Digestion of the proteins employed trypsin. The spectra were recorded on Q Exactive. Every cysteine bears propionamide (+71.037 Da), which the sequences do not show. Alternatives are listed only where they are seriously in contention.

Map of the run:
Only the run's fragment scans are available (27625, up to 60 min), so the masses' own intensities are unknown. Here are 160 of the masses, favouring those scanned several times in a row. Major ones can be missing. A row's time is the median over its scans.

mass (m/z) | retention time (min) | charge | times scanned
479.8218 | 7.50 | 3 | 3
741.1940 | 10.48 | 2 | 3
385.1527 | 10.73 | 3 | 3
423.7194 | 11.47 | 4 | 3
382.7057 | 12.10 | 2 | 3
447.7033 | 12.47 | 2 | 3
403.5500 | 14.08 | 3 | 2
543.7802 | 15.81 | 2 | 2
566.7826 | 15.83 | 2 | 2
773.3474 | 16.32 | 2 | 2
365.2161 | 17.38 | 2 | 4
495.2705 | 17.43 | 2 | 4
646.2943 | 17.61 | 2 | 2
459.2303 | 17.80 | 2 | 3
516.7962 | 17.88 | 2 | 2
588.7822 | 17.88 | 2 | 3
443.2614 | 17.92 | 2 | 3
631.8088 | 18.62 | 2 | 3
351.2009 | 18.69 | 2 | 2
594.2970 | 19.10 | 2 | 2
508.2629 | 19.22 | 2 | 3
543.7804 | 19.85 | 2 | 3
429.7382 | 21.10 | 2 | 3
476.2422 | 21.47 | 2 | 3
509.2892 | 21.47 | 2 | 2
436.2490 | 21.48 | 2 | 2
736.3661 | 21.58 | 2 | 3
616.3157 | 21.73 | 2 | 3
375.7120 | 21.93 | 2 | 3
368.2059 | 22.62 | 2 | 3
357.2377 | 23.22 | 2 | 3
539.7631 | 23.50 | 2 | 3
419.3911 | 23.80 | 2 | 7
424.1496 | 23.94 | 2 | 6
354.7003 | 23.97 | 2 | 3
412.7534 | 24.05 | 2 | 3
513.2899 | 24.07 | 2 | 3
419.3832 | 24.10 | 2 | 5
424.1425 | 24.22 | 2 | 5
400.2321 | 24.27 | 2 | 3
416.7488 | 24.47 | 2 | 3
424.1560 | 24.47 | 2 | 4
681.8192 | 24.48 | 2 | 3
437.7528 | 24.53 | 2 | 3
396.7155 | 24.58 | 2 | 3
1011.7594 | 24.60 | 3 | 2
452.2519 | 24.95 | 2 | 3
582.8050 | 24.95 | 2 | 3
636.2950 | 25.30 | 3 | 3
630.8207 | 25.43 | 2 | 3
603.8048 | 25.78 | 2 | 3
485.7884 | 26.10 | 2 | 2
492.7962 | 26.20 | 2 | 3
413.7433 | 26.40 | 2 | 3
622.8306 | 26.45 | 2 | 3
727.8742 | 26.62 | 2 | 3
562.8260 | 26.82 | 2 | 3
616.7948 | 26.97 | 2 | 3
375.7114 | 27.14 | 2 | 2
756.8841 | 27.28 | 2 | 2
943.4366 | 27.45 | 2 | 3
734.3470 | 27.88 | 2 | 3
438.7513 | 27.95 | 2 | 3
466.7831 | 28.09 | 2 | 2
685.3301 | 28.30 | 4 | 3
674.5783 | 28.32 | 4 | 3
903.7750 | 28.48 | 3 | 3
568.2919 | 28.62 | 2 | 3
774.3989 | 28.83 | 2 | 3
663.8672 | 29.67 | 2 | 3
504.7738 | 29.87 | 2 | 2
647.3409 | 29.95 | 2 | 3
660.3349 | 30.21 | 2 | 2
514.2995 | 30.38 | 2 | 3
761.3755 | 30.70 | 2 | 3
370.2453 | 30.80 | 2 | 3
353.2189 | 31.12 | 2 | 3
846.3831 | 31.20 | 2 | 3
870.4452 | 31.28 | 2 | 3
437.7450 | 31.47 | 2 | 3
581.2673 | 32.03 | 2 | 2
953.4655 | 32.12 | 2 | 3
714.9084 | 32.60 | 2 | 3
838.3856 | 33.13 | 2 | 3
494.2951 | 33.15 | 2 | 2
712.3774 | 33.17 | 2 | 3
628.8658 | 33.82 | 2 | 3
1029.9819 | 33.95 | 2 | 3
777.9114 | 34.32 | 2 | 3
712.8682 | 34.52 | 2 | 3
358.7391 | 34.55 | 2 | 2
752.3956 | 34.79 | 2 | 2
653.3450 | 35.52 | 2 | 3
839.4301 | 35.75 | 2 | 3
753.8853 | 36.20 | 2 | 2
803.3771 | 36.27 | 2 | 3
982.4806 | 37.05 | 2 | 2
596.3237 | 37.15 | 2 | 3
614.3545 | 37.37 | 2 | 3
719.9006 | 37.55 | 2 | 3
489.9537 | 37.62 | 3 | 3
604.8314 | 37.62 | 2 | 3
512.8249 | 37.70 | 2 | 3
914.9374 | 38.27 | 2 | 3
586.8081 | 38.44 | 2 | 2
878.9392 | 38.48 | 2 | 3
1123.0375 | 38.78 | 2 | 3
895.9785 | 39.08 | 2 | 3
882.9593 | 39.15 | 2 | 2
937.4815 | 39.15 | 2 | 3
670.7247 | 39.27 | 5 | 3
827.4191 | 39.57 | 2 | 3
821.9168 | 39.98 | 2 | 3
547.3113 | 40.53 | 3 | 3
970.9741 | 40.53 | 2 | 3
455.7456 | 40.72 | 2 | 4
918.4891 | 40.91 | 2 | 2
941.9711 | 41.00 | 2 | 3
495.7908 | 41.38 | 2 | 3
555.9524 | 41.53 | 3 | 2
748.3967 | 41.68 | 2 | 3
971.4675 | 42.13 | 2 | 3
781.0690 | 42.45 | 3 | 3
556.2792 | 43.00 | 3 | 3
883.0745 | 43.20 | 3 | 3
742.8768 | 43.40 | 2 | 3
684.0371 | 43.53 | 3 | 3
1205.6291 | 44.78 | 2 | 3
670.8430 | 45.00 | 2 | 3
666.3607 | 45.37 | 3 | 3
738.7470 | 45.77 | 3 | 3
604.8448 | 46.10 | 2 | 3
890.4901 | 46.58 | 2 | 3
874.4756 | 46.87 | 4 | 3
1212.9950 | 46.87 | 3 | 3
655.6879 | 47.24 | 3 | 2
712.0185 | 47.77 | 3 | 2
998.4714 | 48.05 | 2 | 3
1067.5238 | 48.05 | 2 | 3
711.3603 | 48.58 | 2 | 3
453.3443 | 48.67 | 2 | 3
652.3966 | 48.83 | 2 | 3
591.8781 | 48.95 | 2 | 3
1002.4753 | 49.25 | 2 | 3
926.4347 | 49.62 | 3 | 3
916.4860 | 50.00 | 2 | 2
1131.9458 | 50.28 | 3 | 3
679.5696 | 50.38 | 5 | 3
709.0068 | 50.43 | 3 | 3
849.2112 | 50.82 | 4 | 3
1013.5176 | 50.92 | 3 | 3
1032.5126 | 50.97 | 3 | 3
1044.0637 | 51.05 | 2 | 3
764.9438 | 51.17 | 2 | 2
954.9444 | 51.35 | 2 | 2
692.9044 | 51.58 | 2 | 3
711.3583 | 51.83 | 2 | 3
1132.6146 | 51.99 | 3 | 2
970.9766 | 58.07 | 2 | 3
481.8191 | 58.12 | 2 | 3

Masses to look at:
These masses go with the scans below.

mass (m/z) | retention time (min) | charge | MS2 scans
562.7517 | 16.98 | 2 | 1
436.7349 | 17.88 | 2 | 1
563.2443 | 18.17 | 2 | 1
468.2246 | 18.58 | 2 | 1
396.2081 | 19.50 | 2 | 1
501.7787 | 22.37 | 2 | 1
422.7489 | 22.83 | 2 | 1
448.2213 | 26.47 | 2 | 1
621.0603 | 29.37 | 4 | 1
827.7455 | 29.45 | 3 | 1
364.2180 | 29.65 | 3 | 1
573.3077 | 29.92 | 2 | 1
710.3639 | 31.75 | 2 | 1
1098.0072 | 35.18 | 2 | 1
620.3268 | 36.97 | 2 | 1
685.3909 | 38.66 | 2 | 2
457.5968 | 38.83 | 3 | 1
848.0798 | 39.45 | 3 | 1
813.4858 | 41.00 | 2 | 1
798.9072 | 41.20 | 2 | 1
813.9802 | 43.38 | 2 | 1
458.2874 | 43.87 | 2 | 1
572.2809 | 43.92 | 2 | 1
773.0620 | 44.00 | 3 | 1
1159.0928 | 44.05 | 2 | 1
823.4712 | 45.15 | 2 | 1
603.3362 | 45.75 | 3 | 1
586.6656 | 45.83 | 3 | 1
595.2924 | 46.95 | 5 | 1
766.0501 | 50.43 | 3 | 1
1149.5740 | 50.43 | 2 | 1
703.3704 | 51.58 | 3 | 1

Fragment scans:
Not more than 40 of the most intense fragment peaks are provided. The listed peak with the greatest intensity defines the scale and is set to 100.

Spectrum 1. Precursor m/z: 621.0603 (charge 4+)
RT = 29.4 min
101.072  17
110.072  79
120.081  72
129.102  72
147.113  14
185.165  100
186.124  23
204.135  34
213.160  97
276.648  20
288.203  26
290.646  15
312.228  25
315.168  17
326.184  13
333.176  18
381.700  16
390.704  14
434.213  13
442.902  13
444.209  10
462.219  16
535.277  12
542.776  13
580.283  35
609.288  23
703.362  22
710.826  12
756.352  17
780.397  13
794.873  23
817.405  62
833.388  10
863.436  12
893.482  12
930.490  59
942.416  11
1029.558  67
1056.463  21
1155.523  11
Peak annotations: 147.11: y1 +K, 204.14: y2 +G, 333.18: y3 +E, 462.22: y4 +E, 609.29: y5 +F, 756.35: y6 +F, 942.42: y8 +AD, 1056.46: y9 +N, 1155.52: y10 +V, 710.83: y12++ +HQ, 794.87: y14++ +PA, 186.12: b2 +GK, 315.17: b3 +E, 580.28: b5 +QH, 290.65: b5++, 780.40: b7 +VT, 390.70: b7++, 893.48: b8 +I, 442.90: b12+++, 863.44: b16++, 129.10: y1-H2O, 444.21: y4-H2O, 381.70: b7-H2O++, 434.21: PAHQ internal, 101.07: immonium Q, 110.07: immonium H, 120.08: immonium F
Candidate peptides:
* GKEQHVTIPAHQVNADFFEEGK - 99%

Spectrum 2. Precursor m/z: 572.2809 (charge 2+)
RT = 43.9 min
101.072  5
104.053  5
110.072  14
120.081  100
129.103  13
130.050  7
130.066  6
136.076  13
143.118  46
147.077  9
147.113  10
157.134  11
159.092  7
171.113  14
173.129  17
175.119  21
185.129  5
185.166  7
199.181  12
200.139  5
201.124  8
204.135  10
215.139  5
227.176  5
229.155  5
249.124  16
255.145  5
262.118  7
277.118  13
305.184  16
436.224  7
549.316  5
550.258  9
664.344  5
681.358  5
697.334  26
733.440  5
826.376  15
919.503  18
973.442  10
Peak annotations: 147.11: y1 +K, 204.14: y2 +G, 305.18: y3 +T, 436.22: y4 +M, 550.26: y5 +N, 697.33: y6 +F, 826.38: y7 +E, 973.44: y8 +F, 171.11: b2 +GL, 129.10: y1-H2O, 143.12: a2, 249.12: FE-CO internal, 262.12: FN internal, 277.12: FE internal, 104.05: immonium M, 120.08: immonium F
Candidate peptides:
* GLFEFNMTGK - 99%

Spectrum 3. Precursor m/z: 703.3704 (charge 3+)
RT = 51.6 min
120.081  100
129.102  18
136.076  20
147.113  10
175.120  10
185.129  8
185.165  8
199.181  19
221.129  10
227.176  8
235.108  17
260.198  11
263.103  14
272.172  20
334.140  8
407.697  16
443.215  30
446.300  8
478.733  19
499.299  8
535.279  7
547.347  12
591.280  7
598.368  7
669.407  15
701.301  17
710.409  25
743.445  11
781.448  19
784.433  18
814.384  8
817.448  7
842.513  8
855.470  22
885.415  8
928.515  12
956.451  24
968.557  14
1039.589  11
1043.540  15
Peak annotations: 147.11: y1 +K, 260.20: y2 +L, 446.30: y4 +SV, 547.35: y5 +T, 710.41: y6 +Y, 781.45: y7 +A, 928.52: y8 +F, 1043.54: y9 +D, 227.18: b2 +LL, 817.45: b7, 129.10: y1-H2O, 199.18: a2, 235.11: AY internal, 263.10: FD internal, 334.14: EGF internal, 120.08: immonium F, 136.08: immonium Y
Candidate peptides:
* LLKEEGFTFDFAYTSVLK - 99%

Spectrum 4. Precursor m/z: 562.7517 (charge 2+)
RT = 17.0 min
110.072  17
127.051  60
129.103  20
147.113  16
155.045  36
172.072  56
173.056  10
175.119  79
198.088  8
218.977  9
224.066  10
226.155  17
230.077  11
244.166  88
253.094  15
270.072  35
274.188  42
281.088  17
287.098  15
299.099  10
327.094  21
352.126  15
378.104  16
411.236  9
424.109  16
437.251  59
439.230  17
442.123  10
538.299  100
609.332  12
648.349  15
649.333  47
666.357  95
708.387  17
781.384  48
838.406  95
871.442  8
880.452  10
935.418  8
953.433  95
Peak annotations: 175.12: y1 +R, 274.19: y2 +V, 437.25: y3 +Y, 538.30: y4 +T, 666.36: y5 +Q, 781.38: y6 +D, 838.41: y7 +G, 953.43: y8 +D, 172.07: b2 +GN, 287.10: b3 +D, 648.35: y5-H2O, 649.33: y5-NH3, 935.42: y8-H2O, 155.05: b2-NH3, 270.07: b3-NH3, 327.09: b4-NH3, 442.12: b5-NH3, 173.06: DG internal, 230.08: ND internal
Candidate peptides:
* GNDGDQTYVR - 99%

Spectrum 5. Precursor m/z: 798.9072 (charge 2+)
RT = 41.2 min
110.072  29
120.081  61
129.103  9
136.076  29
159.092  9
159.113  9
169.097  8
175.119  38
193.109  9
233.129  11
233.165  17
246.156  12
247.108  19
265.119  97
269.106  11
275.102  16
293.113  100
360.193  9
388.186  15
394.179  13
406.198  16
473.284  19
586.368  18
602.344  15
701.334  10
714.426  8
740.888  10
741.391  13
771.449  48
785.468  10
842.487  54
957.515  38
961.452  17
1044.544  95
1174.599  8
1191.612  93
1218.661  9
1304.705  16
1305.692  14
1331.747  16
Peak annotations: 175.12: y1 +R, 246.16: y2 +A, 473.28: y4 +NL, 586.37: y5 +I, 714.43: y6 +Q, 771.45: y7 +G, 842.49: y8 +A, 957.52: y9 +D, 1044.54: y10 +S, 1191.61: y11 +F, 1304.71: y12 +I, 293.11: b2 +EY, 406.20: b3 +I, 275.10: b2-H2O, 388.19: b3-H2O, 265.12: a2, 120.08: immonium F, 136.08: immonium Y
Candidate peptides:
* EYIFSDAGQINLAR - 99%

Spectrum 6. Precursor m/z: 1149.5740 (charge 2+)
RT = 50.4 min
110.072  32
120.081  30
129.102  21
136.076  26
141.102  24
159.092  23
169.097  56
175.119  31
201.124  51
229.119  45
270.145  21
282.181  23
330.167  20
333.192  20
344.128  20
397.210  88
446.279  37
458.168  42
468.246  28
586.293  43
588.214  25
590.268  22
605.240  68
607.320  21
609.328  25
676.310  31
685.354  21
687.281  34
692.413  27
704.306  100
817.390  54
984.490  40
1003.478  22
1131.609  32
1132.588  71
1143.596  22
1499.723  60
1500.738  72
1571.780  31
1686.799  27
Peak annotations: 586.29: y6, 685.35: y7 +V, 1499.72: y14, 229.12: b2 +DI, 330.17: b3 +T, 129.10: y1-H2O, 201.12: a2, 110.07: immonium H, 159.09: immonium W, 1500.74: y14 M+1
Candidate peptides:
* DITPALDAPEMGWTLVSSAHGK picked at isotope +2 - 60%

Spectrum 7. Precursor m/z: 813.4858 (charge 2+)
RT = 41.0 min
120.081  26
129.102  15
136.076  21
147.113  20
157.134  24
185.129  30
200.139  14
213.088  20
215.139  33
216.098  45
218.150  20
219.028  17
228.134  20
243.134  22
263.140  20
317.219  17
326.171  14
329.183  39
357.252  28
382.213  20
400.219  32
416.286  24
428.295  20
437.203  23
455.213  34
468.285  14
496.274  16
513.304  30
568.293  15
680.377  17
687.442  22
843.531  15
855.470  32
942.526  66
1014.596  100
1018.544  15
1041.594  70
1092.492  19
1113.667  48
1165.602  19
Peak annotations: 147.11: y1 +K, 218.15: y2 +A, 317.22: y3 +V, 416.29: y4 +V, 687.44: y7 +ATV, 843.53: y9 +GV, 1014.60: y11 +GN, 1113.67: y12 +V, 185.13: b2 +AL, 400.22: b4 +TN, 513.30: b5 +L, 129.10: y1-H2O, 200.14: y2-H2O, 382.21: b4-H2O, 496.27: b5-NH3, 157.13: a2, 228.13: GVA internal, 329.18: LTN internal
Candidate peptides:
* ALTNLVGNGVATVVVAK - 99%

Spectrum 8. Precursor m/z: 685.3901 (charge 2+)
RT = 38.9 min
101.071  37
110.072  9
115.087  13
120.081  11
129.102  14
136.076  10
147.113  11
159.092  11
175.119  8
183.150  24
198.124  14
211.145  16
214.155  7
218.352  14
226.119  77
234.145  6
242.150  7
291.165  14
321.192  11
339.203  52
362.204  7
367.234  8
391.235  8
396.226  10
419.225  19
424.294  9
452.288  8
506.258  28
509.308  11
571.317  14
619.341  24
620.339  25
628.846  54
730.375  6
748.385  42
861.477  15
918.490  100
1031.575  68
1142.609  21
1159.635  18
Peak annotations: 147.11: y1 +K, 234.15: y2 +S, 291.17: y3 +G, 362.20: y4 +A, 419.23: y5 +G, 506.26: y6 +S, 619.34: y7 +L, 748.39: y8 +E, 861.48: y9 +I, 918.49: y10 +G, 1031.58: y11 +L, 1159.64: y12 +Q, 628.85: y13++ +P, 211.15: b2 +LP, 339.20: b3 +Q, 452.29: b4 +L, 509.31: b5 +G, 129.10: y1-H2O, 730.38: y8-H2O, 1142.61: y12-NH3, 571.32: y12-H2O++, 620.34: y13-NH3++, 321.19: b3-H2O, 183.15: a2, 424.29: a4, 198.12: PQ-CO internal, 214.16: QL-CO internal, 226.12: PQ internal, 242.15: QL internal, 396.23: PQLG internal, 101.07: immonium Q
Candidate peptides:
* LPQLGIELSGAGSK - 99%

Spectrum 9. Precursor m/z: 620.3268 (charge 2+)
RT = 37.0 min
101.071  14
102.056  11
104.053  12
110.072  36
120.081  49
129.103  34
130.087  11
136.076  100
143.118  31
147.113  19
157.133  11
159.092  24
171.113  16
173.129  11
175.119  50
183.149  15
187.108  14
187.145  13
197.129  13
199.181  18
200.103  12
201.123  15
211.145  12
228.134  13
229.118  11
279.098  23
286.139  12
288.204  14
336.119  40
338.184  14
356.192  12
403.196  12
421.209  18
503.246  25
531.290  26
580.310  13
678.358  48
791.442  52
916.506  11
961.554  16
Peak annotations: 175.12: y1 +R, 531.29: y5, 678.36: y6 +F, 791.44: y7 +I, 961.55: y9 +GI, 279.10: b2 +YD, 336.12: b3 +G, 356.19: y3-NH3, 143.12: GI-CO internal, 171.11: GI internal, 286.14: DGI internal, 403.20: FGTP internal, 120.08: immonium F, 136.08: immonium Y
Candidate peptides:
* YDGIIFGTPTR - 99%

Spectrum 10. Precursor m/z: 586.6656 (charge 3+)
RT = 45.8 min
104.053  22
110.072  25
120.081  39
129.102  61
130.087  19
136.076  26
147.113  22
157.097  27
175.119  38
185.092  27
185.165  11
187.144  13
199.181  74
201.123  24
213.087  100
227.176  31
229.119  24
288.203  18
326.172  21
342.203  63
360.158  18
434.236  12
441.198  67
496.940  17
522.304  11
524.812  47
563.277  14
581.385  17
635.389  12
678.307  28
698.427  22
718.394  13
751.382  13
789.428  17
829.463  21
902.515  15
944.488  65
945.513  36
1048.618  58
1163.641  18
Peak annotations: 147.11: y1 +K, 1048.62: y9, 524.81: y9++, 1163.64: y10 +D, 496.94: y13+++ +PDI, 157.10: b2 +GV, 130.09: y1-NH3, 129.10: a2, 326.17: IPD internal, 441.20: PDID internal, 718.39: PEQIHL internal, 110.07: immonium H
Candidate peptides:
* GVIPDIDPEQIHLAIK - 90%

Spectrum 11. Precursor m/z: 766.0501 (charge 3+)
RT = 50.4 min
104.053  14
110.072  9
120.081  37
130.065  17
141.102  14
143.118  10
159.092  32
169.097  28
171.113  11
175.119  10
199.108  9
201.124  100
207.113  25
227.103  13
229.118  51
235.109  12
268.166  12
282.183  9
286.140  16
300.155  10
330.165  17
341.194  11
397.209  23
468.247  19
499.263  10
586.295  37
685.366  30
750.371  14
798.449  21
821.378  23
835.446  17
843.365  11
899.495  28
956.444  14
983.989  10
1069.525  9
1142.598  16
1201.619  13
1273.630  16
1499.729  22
Peak annotations: 341.19: y3 +HGK, 499.26: y5 +SA, 586.30: y6 +S, 685.37: y7 +V, 798.45: y8 +L, 899.50: y9 +T, 1142.60: y11 +GW, 1273.63: y12 +M, 1499.73: y14 +PE, 750.37: y14++, 983.99: y19++, 229.12: b2 +DI, 330.17: b3 +T, 201.12: a2, 141.10: PA-CO internal, 169.10: PA internal, 171.11: TP-CO internal, 199.11: TP internal, 227.10: PE internal, 282.18: PAL internal, 300.16: ALD internal, 397.21: PALD internal, 468.25: PALDA internal, 104.05: immonium M, 110.07: immonium H, 159.09: immonium W
Candidate peptides:
* DITPALDAPEMGWTLVSSAHGK - 99%

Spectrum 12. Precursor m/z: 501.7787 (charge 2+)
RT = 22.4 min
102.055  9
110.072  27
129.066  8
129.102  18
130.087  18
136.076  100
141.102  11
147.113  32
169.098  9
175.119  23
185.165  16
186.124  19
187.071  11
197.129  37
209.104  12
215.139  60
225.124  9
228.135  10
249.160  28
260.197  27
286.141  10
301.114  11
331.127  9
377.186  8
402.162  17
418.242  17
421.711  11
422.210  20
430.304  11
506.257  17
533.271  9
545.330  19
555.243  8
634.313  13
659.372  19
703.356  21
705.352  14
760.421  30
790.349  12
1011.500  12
Peak annotations: 147.11: y1 +K, 260.20: y2 +I, 430.30: y4 +AV, 545.33: y5 +D, 659.37: y6 +N, 760.42: y7 +T, 129.10: y1-H2O, 130.09: y1-NH3, 225.12: b2-H2O, 555.24: b5-H2O, 102.06: a1, 215.14: a2, 286.14: DAV internal, 301.11: NDA internal, 331.13: TND internal, 402.16: TNDA internal
Candidate peptides:
* ELTNDAVIK - 99%

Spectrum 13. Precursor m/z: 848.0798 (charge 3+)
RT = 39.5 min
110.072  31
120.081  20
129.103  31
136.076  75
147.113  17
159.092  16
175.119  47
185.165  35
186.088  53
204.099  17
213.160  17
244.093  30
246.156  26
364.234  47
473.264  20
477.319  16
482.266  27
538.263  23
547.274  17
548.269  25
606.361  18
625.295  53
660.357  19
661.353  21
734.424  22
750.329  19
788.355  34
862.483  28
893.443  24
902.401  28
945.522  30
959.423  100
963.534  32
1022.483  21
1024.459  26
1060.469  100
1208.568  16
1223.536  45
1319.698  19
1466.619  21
Peak annotations: 175.12: y1 +R, 538.26: y4 +SFE, 625.30: y5 +S, 788.36: y6 +Y, 902.40: y7 +N, 959.42: y8 +G, 1060.47: y9 +T, 1223.54: y10 +Y, 1466.62: y12 +NE, 364.23: b3 +ILH, 477.32: b4 +I, 606.36: b5 +E, 734.42: b6 +Q, 862.48: b7 +Q, 963.53: b8 +T, 482.27: b8++, 1319.70: b11 +LNE, 660.36: b11++, 1024.46: y17-H2O++, 945.52: b8-H2O, 473.26: b8-H2O++, 244.09: NE internal, 110.07: immonium H, 120.08: immonium F, 136.08: immonium Y
Candidate peptides:
* ILHIEQQTLNEYTGNYSSFER - 50%
* ILHIEQQTINEYTGNYSSFER - 50%
Another precursor seems to contribute: ANADDWETMIDTNAK, charge 2, m/z 847.87; its peaks: 147.11: y1, 186.09: b2, 548.27: y5, 661.35: y6, 893.44: y8, 1022.48: y9, 1208.57: y10

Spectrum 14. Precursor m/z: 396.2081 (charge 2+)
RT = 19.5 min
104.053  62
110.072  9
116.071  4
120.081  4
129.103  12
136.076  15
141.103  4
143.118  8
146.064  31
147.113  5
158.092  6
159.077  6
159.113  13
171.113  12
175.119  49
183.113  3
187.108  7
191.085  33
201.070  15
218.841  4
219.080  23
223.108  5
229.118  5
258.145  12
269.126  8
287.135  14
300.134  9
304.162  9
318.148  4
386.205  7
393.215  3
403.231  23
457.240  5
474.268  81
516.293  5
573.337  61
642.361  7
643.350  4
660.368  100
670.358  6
Peak annotations: 175.12: y1 +R, 304.16: y2 +E, 403.23: y3 +V, 474.27: y4 +A, 573.34: y5 +V, 660.37: y6 +S, 219.08: b2 +MS, 318.15: b3 +V, 158.09: y1-NH3, 287.14: y2-NH3, 386.21: y3-NH3, 457.24: y4-NH3, 642.36: y6-H2O, 201.07: b2-H2O, 300.13: b3-H2O, 191.09: a2, 143.12: VA-CO internal, 159.11: SV-CO internal, 171.11: VA internal, 187.11: SV internal, 229.12: VE internal, 258.15: SVA internal, 104.05: immonium M
Candidate peptides:
* MSVAVER - 99%

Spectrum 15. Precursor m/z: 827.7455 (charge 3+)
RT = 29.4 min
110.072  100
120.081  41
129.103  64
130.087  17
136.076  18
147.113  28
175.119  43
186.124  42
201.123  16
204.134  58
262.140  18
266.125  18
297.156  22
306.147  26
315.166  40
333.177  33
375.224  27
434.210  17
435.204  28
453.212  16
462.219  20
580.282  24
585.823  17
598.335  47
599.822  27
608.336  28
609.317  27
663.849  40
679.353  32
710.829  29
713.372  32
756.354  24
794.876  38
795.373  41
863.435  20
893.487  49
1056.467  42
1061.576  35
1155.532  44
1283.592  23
Same neutral mass as scan 1, in a different charge state and at about the same time. Recurring here: that scan's y2, y3, y4, y6, y9, y10, y12++ and y14++.
Peak annotations: 147.11: y1 +K, 204.13: y2 +G, 333.18: y3 +E, 462.22: y4 +E, 756.35: y6 +FF, 1056.47: y9 +NAD, 1155.53: y10 +V, 1283.59: y11 +Q, 710.83: y12++ +H, 794.88: y14++ +PA, 186.12: b2 +GK, 315.17: b3 +E, 580.28: b5 +QH, 679.35: b6 +V, 893.49: b8 +TI, 1061.58: b10 +PA, 599.82: b11++ +H, 663.85: b12++ +Q, 863.44: b16++, 129.10: y1-H2O, 130.09: y1-NH3, 297.16: b3-H2O, 201.12: VT internal, 266.13: QH internal, 110.07: immonium H, 120.08: immonium F, 795.37: y14++ M+1
Candidate peptides:
* GKEQHVTIPAHQVNADFFEEGK - 99%

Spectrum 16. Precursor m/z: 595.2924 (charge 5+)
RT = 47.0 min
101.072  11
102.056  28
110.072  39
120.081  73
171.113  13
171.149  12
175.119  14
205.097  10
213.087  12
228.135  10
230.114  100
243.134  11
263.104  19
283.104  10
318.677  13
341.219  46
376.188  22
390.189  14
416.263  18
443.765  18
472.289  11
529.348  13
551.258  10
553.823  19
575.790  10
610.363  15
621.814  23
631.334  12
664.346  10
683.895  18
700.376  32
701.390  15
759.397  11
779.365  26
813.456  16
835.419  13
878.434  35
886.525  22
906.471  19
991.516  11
Peak annotations: nothing assigned
Candidate peptides: none found

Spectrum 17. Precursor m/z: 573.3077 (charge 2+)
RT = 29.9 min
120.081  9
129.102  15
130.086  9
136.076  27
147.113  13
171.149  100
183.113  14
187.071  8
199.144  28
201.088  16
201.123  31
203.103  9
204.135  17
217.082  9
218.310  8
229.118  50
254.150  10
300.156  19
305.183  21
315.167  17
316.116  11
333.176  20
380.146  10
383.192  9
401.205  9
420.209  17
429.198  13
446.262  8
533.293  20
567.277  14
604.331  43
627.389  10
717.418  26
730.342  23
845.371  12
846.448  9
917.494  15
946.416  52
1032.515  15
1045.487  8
Peak annotations: 147.11: y1 +K, 204.14: y2 +G, 333.18: y3 +E, 446.26: y4 +I, 533.29: y5 +S, 604.33: y6 +A, 717.42: y7 +I, 917.49: y9 +AE, 1032.52: y10 +D, 229.12: b2 +LD, 300.16: b3 +A, 429.20: b4 +E, 129.10: y1-H2O, 130.09: y1-NH3, 315.17: y3-H2O, 201.12: a2, 401.21: a4, 187.07: DA internal, 201.09: AE internal, 316.12: DAE internal
Candidate peptides:
* LDAEIASIEGK - 99%

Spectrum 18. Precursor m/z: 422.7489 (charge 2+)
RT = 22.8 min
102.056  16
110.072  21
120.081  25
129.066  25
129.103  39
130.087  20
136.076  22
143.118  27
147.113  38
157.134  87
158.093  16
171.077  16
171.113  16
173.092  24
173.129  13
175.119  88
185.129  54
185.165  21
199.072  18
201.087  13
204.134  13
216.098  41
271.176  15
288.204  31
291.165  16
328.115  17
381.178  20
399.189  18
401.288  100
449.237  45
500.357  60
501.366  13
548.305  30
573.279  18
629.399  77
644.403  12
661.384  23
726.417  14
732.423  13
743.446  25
Peak annotations: 175.12: y1 +R, 288.20: y2 +L, 401.29: y3 +L, 500.36: y4 +V, 629.40: y5 +E, 743.45: y6 +N, 216.10: b2 +TN, 158.09: y1-NH3, 271.18: y2-NH3, 726.42: y6-NH3, 199.07: b2-NH3, 328.12: b3-NH3, 102.06: immonium E
Candidate peptides:
* TNEVLLR - 99%

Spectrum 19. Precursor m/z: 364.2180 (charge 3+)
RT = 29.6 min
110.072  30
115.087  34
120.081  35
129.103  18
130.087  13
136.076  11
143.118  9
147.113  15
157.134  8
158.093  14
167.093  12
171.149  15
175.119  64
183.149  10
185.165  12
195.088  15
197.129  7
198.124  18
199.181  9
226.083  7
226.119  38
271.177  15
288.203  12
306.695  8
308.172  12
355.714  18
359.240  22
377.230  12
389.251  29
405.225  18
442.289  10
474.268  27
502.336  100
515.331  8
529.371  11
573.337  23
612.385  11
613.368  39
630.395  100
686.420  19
Peak annotations: 175.12: y1 +R, 288.20: y2 +L, 359.24: y3 +A, 474.27: y4 +D, 573.34: y5 +V, 686.42: y6 +L, 405.23: b4, 158.09: y1-NH3, 271.18: y2-NH3, 183.15: a2, 377.23: a4, 308.17: IGH internal, 110.07: immonium H
Candidate peptides:
* PIGHLVDALR - 99%

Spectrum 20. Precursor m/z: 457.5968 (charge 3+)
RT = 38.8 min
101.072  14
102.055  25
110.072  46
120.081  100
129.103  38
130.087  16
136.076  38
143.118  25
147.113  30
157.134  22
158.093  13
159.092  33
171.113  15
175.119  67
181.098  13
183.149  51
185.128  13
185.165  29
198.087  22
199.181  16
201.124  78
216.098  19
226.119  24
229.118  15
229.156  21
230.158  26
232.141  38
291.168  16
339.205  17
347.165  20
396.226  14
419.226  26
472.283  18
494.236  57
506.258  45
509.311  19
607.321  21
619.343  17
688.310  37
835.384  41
Peak annotations: 147.11: y1 +K, 291.17: y3 +GS, 419.23: y5 +GA, 506.26: y6 +S, 619.34: y7 +L, 339.21: b3 +LPQ, 509.31: b5 +LG, 129.10: y1-H2O, 130.09: y1-NH3, 183.15: a2, 101.07: immonium Q, 102.06: immonium E
Candidate peptides:
* LPQLGIELSGAGSK picked at isotope +1 - 99%

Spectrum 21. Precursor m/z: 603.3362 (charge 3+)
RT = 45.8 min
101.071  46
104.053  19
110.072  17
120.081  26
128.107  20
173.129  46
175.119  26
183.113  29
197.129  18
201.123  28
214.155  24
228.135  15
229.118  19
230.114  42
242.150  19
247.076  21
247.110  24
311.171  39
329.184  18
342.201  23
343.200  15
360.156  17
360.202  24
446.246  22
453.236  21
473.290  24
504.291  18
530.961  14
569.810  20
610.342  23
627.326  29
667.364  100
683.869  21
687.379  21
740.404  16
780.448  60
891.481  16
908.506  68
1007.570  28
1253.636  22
Peak annotations: 175.12: y1 +R, 360.20: y3 +AN, 473.29: y4 +L, 610.34: y5 +H, 667.36: y6 +G, 780.45: y7 +L, 908.51: y8 +Q, 1007.57: y9 +V, 504.29: y9++, 569.81: y10++ +M, 1253.64: y11 +D, 627.33: y11++, 683.87: y12++ +L, 740.40: y13++ +L, 201.12: b2 +VT, 329.18: b3 +Q, 891.48: y8-NH3, 446.25: y8-NH3++, 183.11: b2-H2O, 311.17: b3-H2O, 173.13: a2, 214.16: QL-CO internal, 228.14: VQ internal, 229.12: LD internal, 230.11: TQ internal, 242.15: QL internal, 247.08: DM internal, 342.20: LLD internal, 343.20: TQL internal, 360.16: LDM internal, 101.07: immonium Q, 104.05: immonium M, 110.07: immonium H
Candidate peptides:
* VTQLLDMVQLGHLANR - 99%

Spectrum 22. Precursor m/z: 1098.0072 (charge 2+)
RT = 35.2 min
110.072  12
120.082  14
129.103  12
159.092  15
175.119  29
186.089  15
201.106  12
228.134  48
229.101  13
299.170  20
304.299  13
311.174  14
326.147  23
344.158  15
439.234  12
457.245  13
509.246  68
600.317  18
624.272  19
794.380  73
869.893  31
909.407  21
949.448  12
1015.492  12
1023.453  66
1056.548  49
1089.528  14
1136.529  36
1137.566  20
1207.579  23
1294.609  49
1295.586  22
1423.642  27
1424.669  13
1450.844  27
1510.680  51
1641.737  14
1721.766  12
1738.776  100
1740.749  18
Peak annotations: 175.12: y1 +R, 509.25: y4 +GNY, 624.27: y5 +D, 794.38: y7 +GL, 909.41: y8 +D, 1023.45: y9 +N, 1136.53: y10 +I, 1207.58: y11 +A, 1294.61: y12 +S, 1423.64: y13 +E, 1510.68: y14 +S, 1641.74: y15 +M, 1738.78: y16 +P, 869.89: y16++, 228.13: b2 +LN, 299.17: b3 +A, 457.25: b5 +GT, 1721.77: y16-NH3, 439.23: b5-H2O, 186.09: NA internal, 201.11: PM-CO internal, 229.10: PM internal, 344.16: NAGT internal
Candidate peptides:
* LNAGTPMSESAINDGLDGNYR - 99%

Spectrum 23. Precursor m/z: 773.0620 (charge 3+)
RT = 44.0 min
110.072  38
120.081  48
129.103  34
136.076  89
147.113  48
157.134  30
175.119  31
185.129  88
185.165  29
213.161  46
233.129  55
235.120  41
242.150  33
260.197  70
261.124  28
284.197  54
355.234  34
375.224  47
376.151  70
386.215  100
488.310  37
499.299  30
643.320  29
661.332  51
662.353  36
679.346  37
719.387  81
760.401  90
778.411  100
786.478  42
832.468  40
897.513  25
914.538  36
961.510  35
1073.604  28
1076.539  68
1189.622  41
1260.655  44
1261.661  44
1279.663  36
Peak annotations: 147.11: y1 +K, 260.20: y2 +L, 375.22: y3 +D, 488.31: y4 +L, 786.48: y7 +NAI, 914.54: y8 +Q, 1279.66: y11 +DSY, 235.12: b2 +HP, 679.35: b6, 778.41: b7 +V, 129.10: y1-H2O, 897.51: y8-NH3, 1261.66: y11-H2O, 661.33: b6-H2O, 760.40: b7-H2O, 157.13: AI-CO internal, 185.13: AI internal, 233.13: PY-CO internal, 261.12: PY internal, 376.15: PYD internal, 110.07: immonium H, 136.08: immonium Y
Candidate peptides:
* HPEITTVPYDSYQNAILDLK - 99%

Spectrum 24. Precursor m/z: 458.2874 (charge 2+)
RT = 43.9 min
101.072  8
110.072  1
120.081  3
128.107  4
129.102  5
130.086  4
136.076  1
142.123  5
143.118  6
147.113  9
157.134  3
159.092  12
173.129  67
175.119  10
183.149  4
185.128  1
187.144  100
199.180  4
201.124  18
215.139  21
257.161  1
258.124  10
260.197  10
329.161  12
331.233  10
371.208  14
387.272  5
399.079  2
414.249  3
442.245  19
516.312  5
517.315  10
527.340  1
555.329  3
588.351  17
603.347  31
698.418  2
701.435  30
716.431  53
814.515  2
Peak annotations: 147.11: y1 +K, 260.20: y2 +I, 331.23: y3 +A, 517.32: y4 +W, 588.35: y5 +A, 701.44: y6 +L, 814.52: y7 +L, 215.14: b2 +TL, 129.10: y1-H2O, 130.09: y1-NH3, 187.14: a2, 157.13: LA-CO internal, 185.13: LA internal, 258.12: AW internal, 329.16: AWA internal, 371.21: LAW internal, 442.25: LAWA internal, 159.09: immonium W
Candidate peptides:
* TLLAWAIK - 99%
Another precursor seems to contribute: SILSELVR, charge 2, m/z 458.78; its peaks: 175.12: y1, 201.12: b2, 387.27: y3, 516.31: y4, 603.35: y5, 716.43: y6

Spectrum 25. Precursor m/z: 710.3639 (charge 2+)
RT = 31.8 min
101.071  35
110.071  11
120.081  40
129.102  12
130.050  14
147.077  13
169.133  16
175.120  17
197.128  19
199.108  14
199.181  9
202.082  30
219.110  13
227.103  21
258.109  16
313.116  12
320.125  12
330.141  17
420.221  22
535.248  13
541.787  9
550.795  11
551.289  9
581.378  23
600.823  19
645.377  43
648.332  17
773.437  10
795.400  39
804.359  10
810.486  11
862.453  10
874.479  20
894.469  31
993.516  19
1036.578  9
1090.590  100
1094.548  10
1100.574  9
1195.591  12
Peak annotations: 175.12: y1 +R, 420.22: y4 +STG, 535.25: y5 +D, 648.33: y6 +I, 795.40: y7 +F, 894.47: y8 +V, 1090.59: y10 +PV, 202.08: b2 +SN, 330.14: b3 +Q, 600.82: y11-H2O++, 313.12: b3-NH3, 169.13: PV-CO internal, 197.13: PV internal, 101.07: immonium Q, 120.08: immonium F
Candidate peptides:
* SNQPVVFIDSTGR - 99%

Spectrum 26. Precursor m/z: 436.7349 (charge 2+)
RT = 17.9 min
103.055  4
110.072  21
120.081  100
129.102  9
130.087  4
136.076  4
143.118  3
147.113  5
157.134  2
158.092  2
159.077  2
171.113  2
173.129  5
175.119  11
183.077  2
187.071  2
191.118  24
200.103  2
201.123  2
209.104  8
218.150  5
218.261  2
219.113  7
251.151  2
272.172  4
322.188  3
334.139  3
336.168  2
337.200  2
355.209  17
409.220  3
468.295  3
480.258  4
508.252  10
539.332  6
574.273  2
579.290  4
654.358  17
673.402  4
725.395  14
Peak annotations: 147.11: y1 +K, 218.15: y2 +A, 355.21: y3 +H, 468.30: y4 +I, 539.33: y5 +A, 654.36: y6 +D, 725.40: y7 +A, 219.11: b2 +FA, 334.14: b3 +D, 129.10: y1-H2O, 130.09: y1-NH3, 201.12: y2-NH3, 337.20: y3-H2O, 191.12: a2, 159.08: AD-CO internal, 187.07: AD internal, 209.10: HA internal, 251.15: IH internal, 322.19: AIH internal, 110.07: immonium H, 120.08: immonium F
Candidate peptides:
* FADAIHAK - 99%

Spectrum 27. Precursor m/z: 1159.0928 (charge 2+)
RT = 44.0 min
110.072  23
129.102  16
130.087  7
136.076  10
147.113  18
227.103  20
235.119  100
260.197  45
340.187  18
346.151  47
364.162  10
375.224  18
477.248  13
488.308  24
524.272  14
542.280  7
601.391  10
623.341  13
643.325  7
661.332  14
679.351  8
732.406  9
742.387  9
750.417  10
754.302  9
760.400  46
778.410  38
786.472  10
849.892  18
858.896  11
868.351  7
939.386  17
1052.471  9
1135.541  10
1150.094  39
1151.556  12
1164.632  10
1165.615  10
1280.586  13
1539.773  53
Same neutral mass as scan 23, at another charge and at about the same time. Recurring here: scan 23's b2, b7, y1, y2, y3, y4 and y7.
Peak annotations: 147.11: y1 +K, 260.20: y2 +L, 375.22: y3 +D, 488.31: y4 +L, 601.39: y5 +I, 786.47: y7 +NA, 1164.63: y10 +SYQ, 1539.77: y13 +PYD, 235.12: b2 +HP, 364.16: b3 +E, 477.25: b4 +I, 778.41: b7 +TTV, 858.90: b15++, 129.10: y1-H2O, 130.09: y1-NH3, 346.15: b3-H2O, 661.33: b6-H2O, 760.40: b7-H2O, 1135.54: b10-H2O, 849.89: b15-H2O++, 750.42: a7, 1150.09: p-H2O++, 227.10: PE internal, 340.19: PEI internal, 542.28: PEITT internal, 754.30: PYDSYQ internal, 110.07: immonium H, 136.08: immonium Y
Candidate peptides:
* HPEITTVPYDSYQNAILDLK - 99%

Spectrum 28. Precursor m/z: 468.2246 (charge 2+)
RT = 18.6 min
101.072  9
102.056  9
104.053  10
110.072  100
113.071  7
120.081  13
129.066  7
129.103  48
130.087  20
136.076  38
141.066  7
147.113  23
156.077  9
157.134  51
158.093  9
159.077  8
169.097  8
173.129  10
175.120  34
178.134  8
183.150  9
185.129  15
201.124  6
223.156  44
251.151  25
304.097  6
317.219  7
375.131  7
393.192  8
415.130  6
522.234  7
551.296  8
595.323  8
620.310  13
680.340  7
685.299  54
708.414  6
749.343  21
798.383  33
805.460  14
Peak annotations: 175.12: y1 +R, 393.19: y3 +MS, 522.23: y4 +E, 685.30: y5 +Y, 798.38: y6 +L, 251.15: b2 +HL, 158.09: y1-NH3, 223.16: a2, 102.06: immonium E, 104.05: immonium M, 110.07: immonium H, 136.08: immonium Y
Candidate peptides:
* HLYEMSR - 99%

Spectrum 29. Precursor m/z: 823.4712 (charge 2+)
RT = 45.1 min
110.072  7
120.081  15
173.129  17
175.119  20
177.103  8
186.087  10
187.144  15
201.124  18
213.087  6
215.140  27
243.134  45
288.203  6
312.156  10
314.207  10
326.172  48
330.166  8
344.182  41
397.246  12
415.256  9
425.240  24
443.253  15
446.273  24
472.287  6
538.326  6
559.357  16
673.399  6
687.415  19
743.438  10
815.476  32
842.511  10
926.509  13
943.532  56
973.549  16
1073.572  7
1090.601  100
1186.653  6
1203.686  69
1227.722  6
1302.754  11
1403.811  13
Peak annotations: 175.12: y1 +R, 288.20: y2 +L, 446.27: y4 +GT, 559.36: y5 +L, 687.42: y6 +Q, 815.48: y7 +Q, 943.53: y8 +Q, 1090.60: y9 +F, 1203.69: y10 +L, 1302.75: y11 +V, 1403.81: y12 +T, 243.13: b2 +LE, 344.18: b3 +T, 443.25: b4 +V, 926.51: y8-NH3, 1073.57: y9-NH3, 1186.65: y10-NH3, 326.17: b3-H2O, 425.24: b4-H2O, 538.33: b5-H2O, 215.14: a2, 415.26: a4, 173.13: TV-CO internal, 201.12: TV internal, 312.16: ETV-H2O internal, 314.21: TVL internal, 330.17: ETV internal, 120.08: immonium F
Candidate peptides:
* LETVLFQQQLGTLR - 99%

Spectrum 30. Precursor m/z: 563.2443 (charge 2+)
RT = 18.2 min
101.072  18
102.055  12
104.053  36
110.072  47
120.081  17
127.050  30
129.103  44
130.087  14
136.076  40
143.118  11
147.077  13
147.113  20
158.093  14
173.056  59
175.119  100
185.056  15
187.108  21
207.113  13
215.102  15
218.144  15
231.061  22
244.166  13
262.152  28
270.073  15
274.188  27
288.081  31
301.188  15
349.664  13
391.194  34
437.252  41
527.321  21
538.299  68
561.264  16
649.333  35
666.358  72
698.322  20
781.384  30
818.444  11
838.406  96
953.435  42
Against scan 4, this peptide measures about 0.99 Da heavier. Recurring here: scan 4's y1, y2, y3, y4, y5, y6, y7 and y8. Moved by the same mass: scan 4's b2 to 173.06, b3 to 288.08.
Peak annotations: 175.12: y1 +R, 274.19: y2 +V, 437.25: y3 +Y, 538.30: y4 +T, 666.36: y5 +Q, 781.38: y6 +D, 391.19: y6++, 838.41: y7 +G, 953.44: y8 +D, 173.06: b2 +GN[+0.9840], 288.08: b3 +D, 158.09: y1-NH3, 649.33: y5-NH3, 270.07: b3-H2O, 231.06: N[+0.9840]D internal, 101.07: immonium Q, 136.08: immonium Y
Candidate peptides:
* GN[+0.9840]DGDQTYVR - 98%

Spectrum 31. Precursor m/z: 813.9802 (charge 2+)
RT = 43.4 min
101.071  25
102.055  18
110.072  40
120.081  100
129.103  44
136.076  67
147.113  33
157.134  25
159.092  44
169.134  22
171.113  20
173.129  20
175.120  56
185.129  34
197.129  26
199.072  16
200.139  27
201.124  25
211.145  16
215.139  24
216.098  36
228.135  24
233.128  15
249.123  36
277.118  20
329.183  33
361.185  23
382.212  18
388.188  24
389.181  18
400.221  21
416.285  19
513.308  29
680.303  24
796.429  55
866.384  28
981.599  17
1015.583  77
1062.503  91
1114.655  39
Against scan 7, this peptide measures about 0.99 Da heavier. Shared peaks include scan 7's b2, b4, b5, y1 and y4. Shifted by that mass: that scan's y11 to 1015.58, y12 to 1114.66.
Peak annotations: 147.11: y1 +K, 416.29: y4 +VVA, 1015.58: y11, 1114.66: y12 +V, 185.13: b2 +AL, 400.22: b4 +TN, 513.31: b5 +L, 129.10: y1-H2O, 200.14: y2-H2O, 201.12: y2-NH3, 382.21: b4-H2O, 157.13: a2, 228.14: GVA internal, 329.18: LTN internal
Candidate peptides:
* ALTNLVGN[+0.9840]GVATVVVAK - 75%

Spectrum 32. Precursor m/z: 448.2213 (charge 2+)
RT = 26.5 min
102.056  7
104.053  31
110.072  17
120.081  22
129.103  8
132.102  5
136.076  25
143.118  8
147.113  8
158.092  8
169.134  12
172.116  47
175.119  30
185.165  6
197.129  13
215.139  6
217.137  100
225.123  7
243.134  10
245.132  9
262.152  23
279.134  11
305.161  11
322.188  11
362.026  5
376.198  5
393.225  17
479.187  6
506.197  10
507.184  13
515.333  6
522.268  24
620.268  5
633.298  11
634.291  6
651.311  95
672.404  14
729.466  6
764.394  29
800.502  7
Peak annotations: 175.12: y1 +R, 322.19: y2 +F, 393.23: y3 +A, 522.27: y4 +E, 651.31: y5 +E, 764.39: y6 +I, 245.13: b2 +MI, 158.09: y1-NH3, 305.16: y2-NH3, 376.20: y3-NH3, 633.30: y5-H2O, 217.14: a2, 215.14: IE-CO internal, 225.12: IE-H2O internal, 243.13: IE internal, 102.06: immonium E, 104.05: immonium M, 120.08: immonium F
Candidate peptides:
* MIEEAFR - 99%

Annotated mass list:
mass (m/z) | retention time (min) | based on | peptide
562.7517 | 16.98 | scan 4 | GNDGDQTYVR
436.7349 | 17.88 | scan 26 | FADAIHAK
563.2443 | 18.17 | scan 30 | GN[+0.9840]DGDQTYVR
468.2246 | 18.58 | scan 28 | HLYEMSR
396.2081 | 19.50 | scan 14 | MSVAVER
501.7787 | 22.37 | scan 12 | ELTNDAVIK
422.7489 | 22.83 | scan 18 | TNEVLLR
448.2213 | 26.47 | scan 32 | MIEEAFR
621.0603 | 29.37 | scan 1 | GKEQHVTIPAHQVNADFFEEGK
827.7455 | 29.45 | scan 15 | GKEQHVTIPAHQVNADFFEEGK
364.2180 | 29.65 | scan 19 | PIGHLVDALR
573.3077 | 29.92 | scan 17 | LDAEIASIEGK
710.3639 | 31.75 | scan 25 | SNQPVVFIDSTGR
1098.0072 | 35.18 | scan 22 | LNAGTPMSESAINDGLDGNYR
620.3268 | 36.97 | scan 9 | YDGIIFGTPTR
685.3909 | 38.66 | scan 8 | LPQLGIELSGAGSK
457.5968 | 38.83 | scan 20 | LPQLGIELSGAGSK picked at isotope +1
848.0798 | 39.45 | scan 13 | ILHIEQQTLNEYTGNYSSFER (I or L uncertain)
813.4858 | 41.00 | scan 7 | ALTNLVGNGVATVVVAK
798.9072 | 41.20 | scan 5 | EYIFSDAGQINLAR
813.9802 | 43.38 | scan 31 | ALTNLVGN[+0.9840]GVATVVVAK (uncertain)
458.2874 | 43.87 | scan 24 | TLLAWAIK
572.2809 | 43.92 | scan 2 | GLFEFNMTGK
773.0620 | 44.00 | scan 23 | HPEITTVPYDSYQNAILDLK
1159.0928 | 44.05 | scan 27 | HPEITTVPYDSYQNAILDLK
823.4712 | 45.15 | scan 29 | LETVLFQQQLGTLR
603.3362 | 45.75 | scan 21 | VTQLLDMVQLGHLANR
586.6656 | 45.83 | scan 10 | GVIPDIDPEQIHLAIK
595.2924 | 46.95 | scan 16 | unknown
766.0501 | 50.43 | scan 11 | DITPALDAPEMGWTLVSSAHGK
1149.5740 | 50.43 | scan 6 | DITPALDAPEMGWTLVSSAHGK picked at isotope +2 (uncertain)
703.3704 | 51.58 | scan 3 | LLKEEGFTFDFAYTSVLK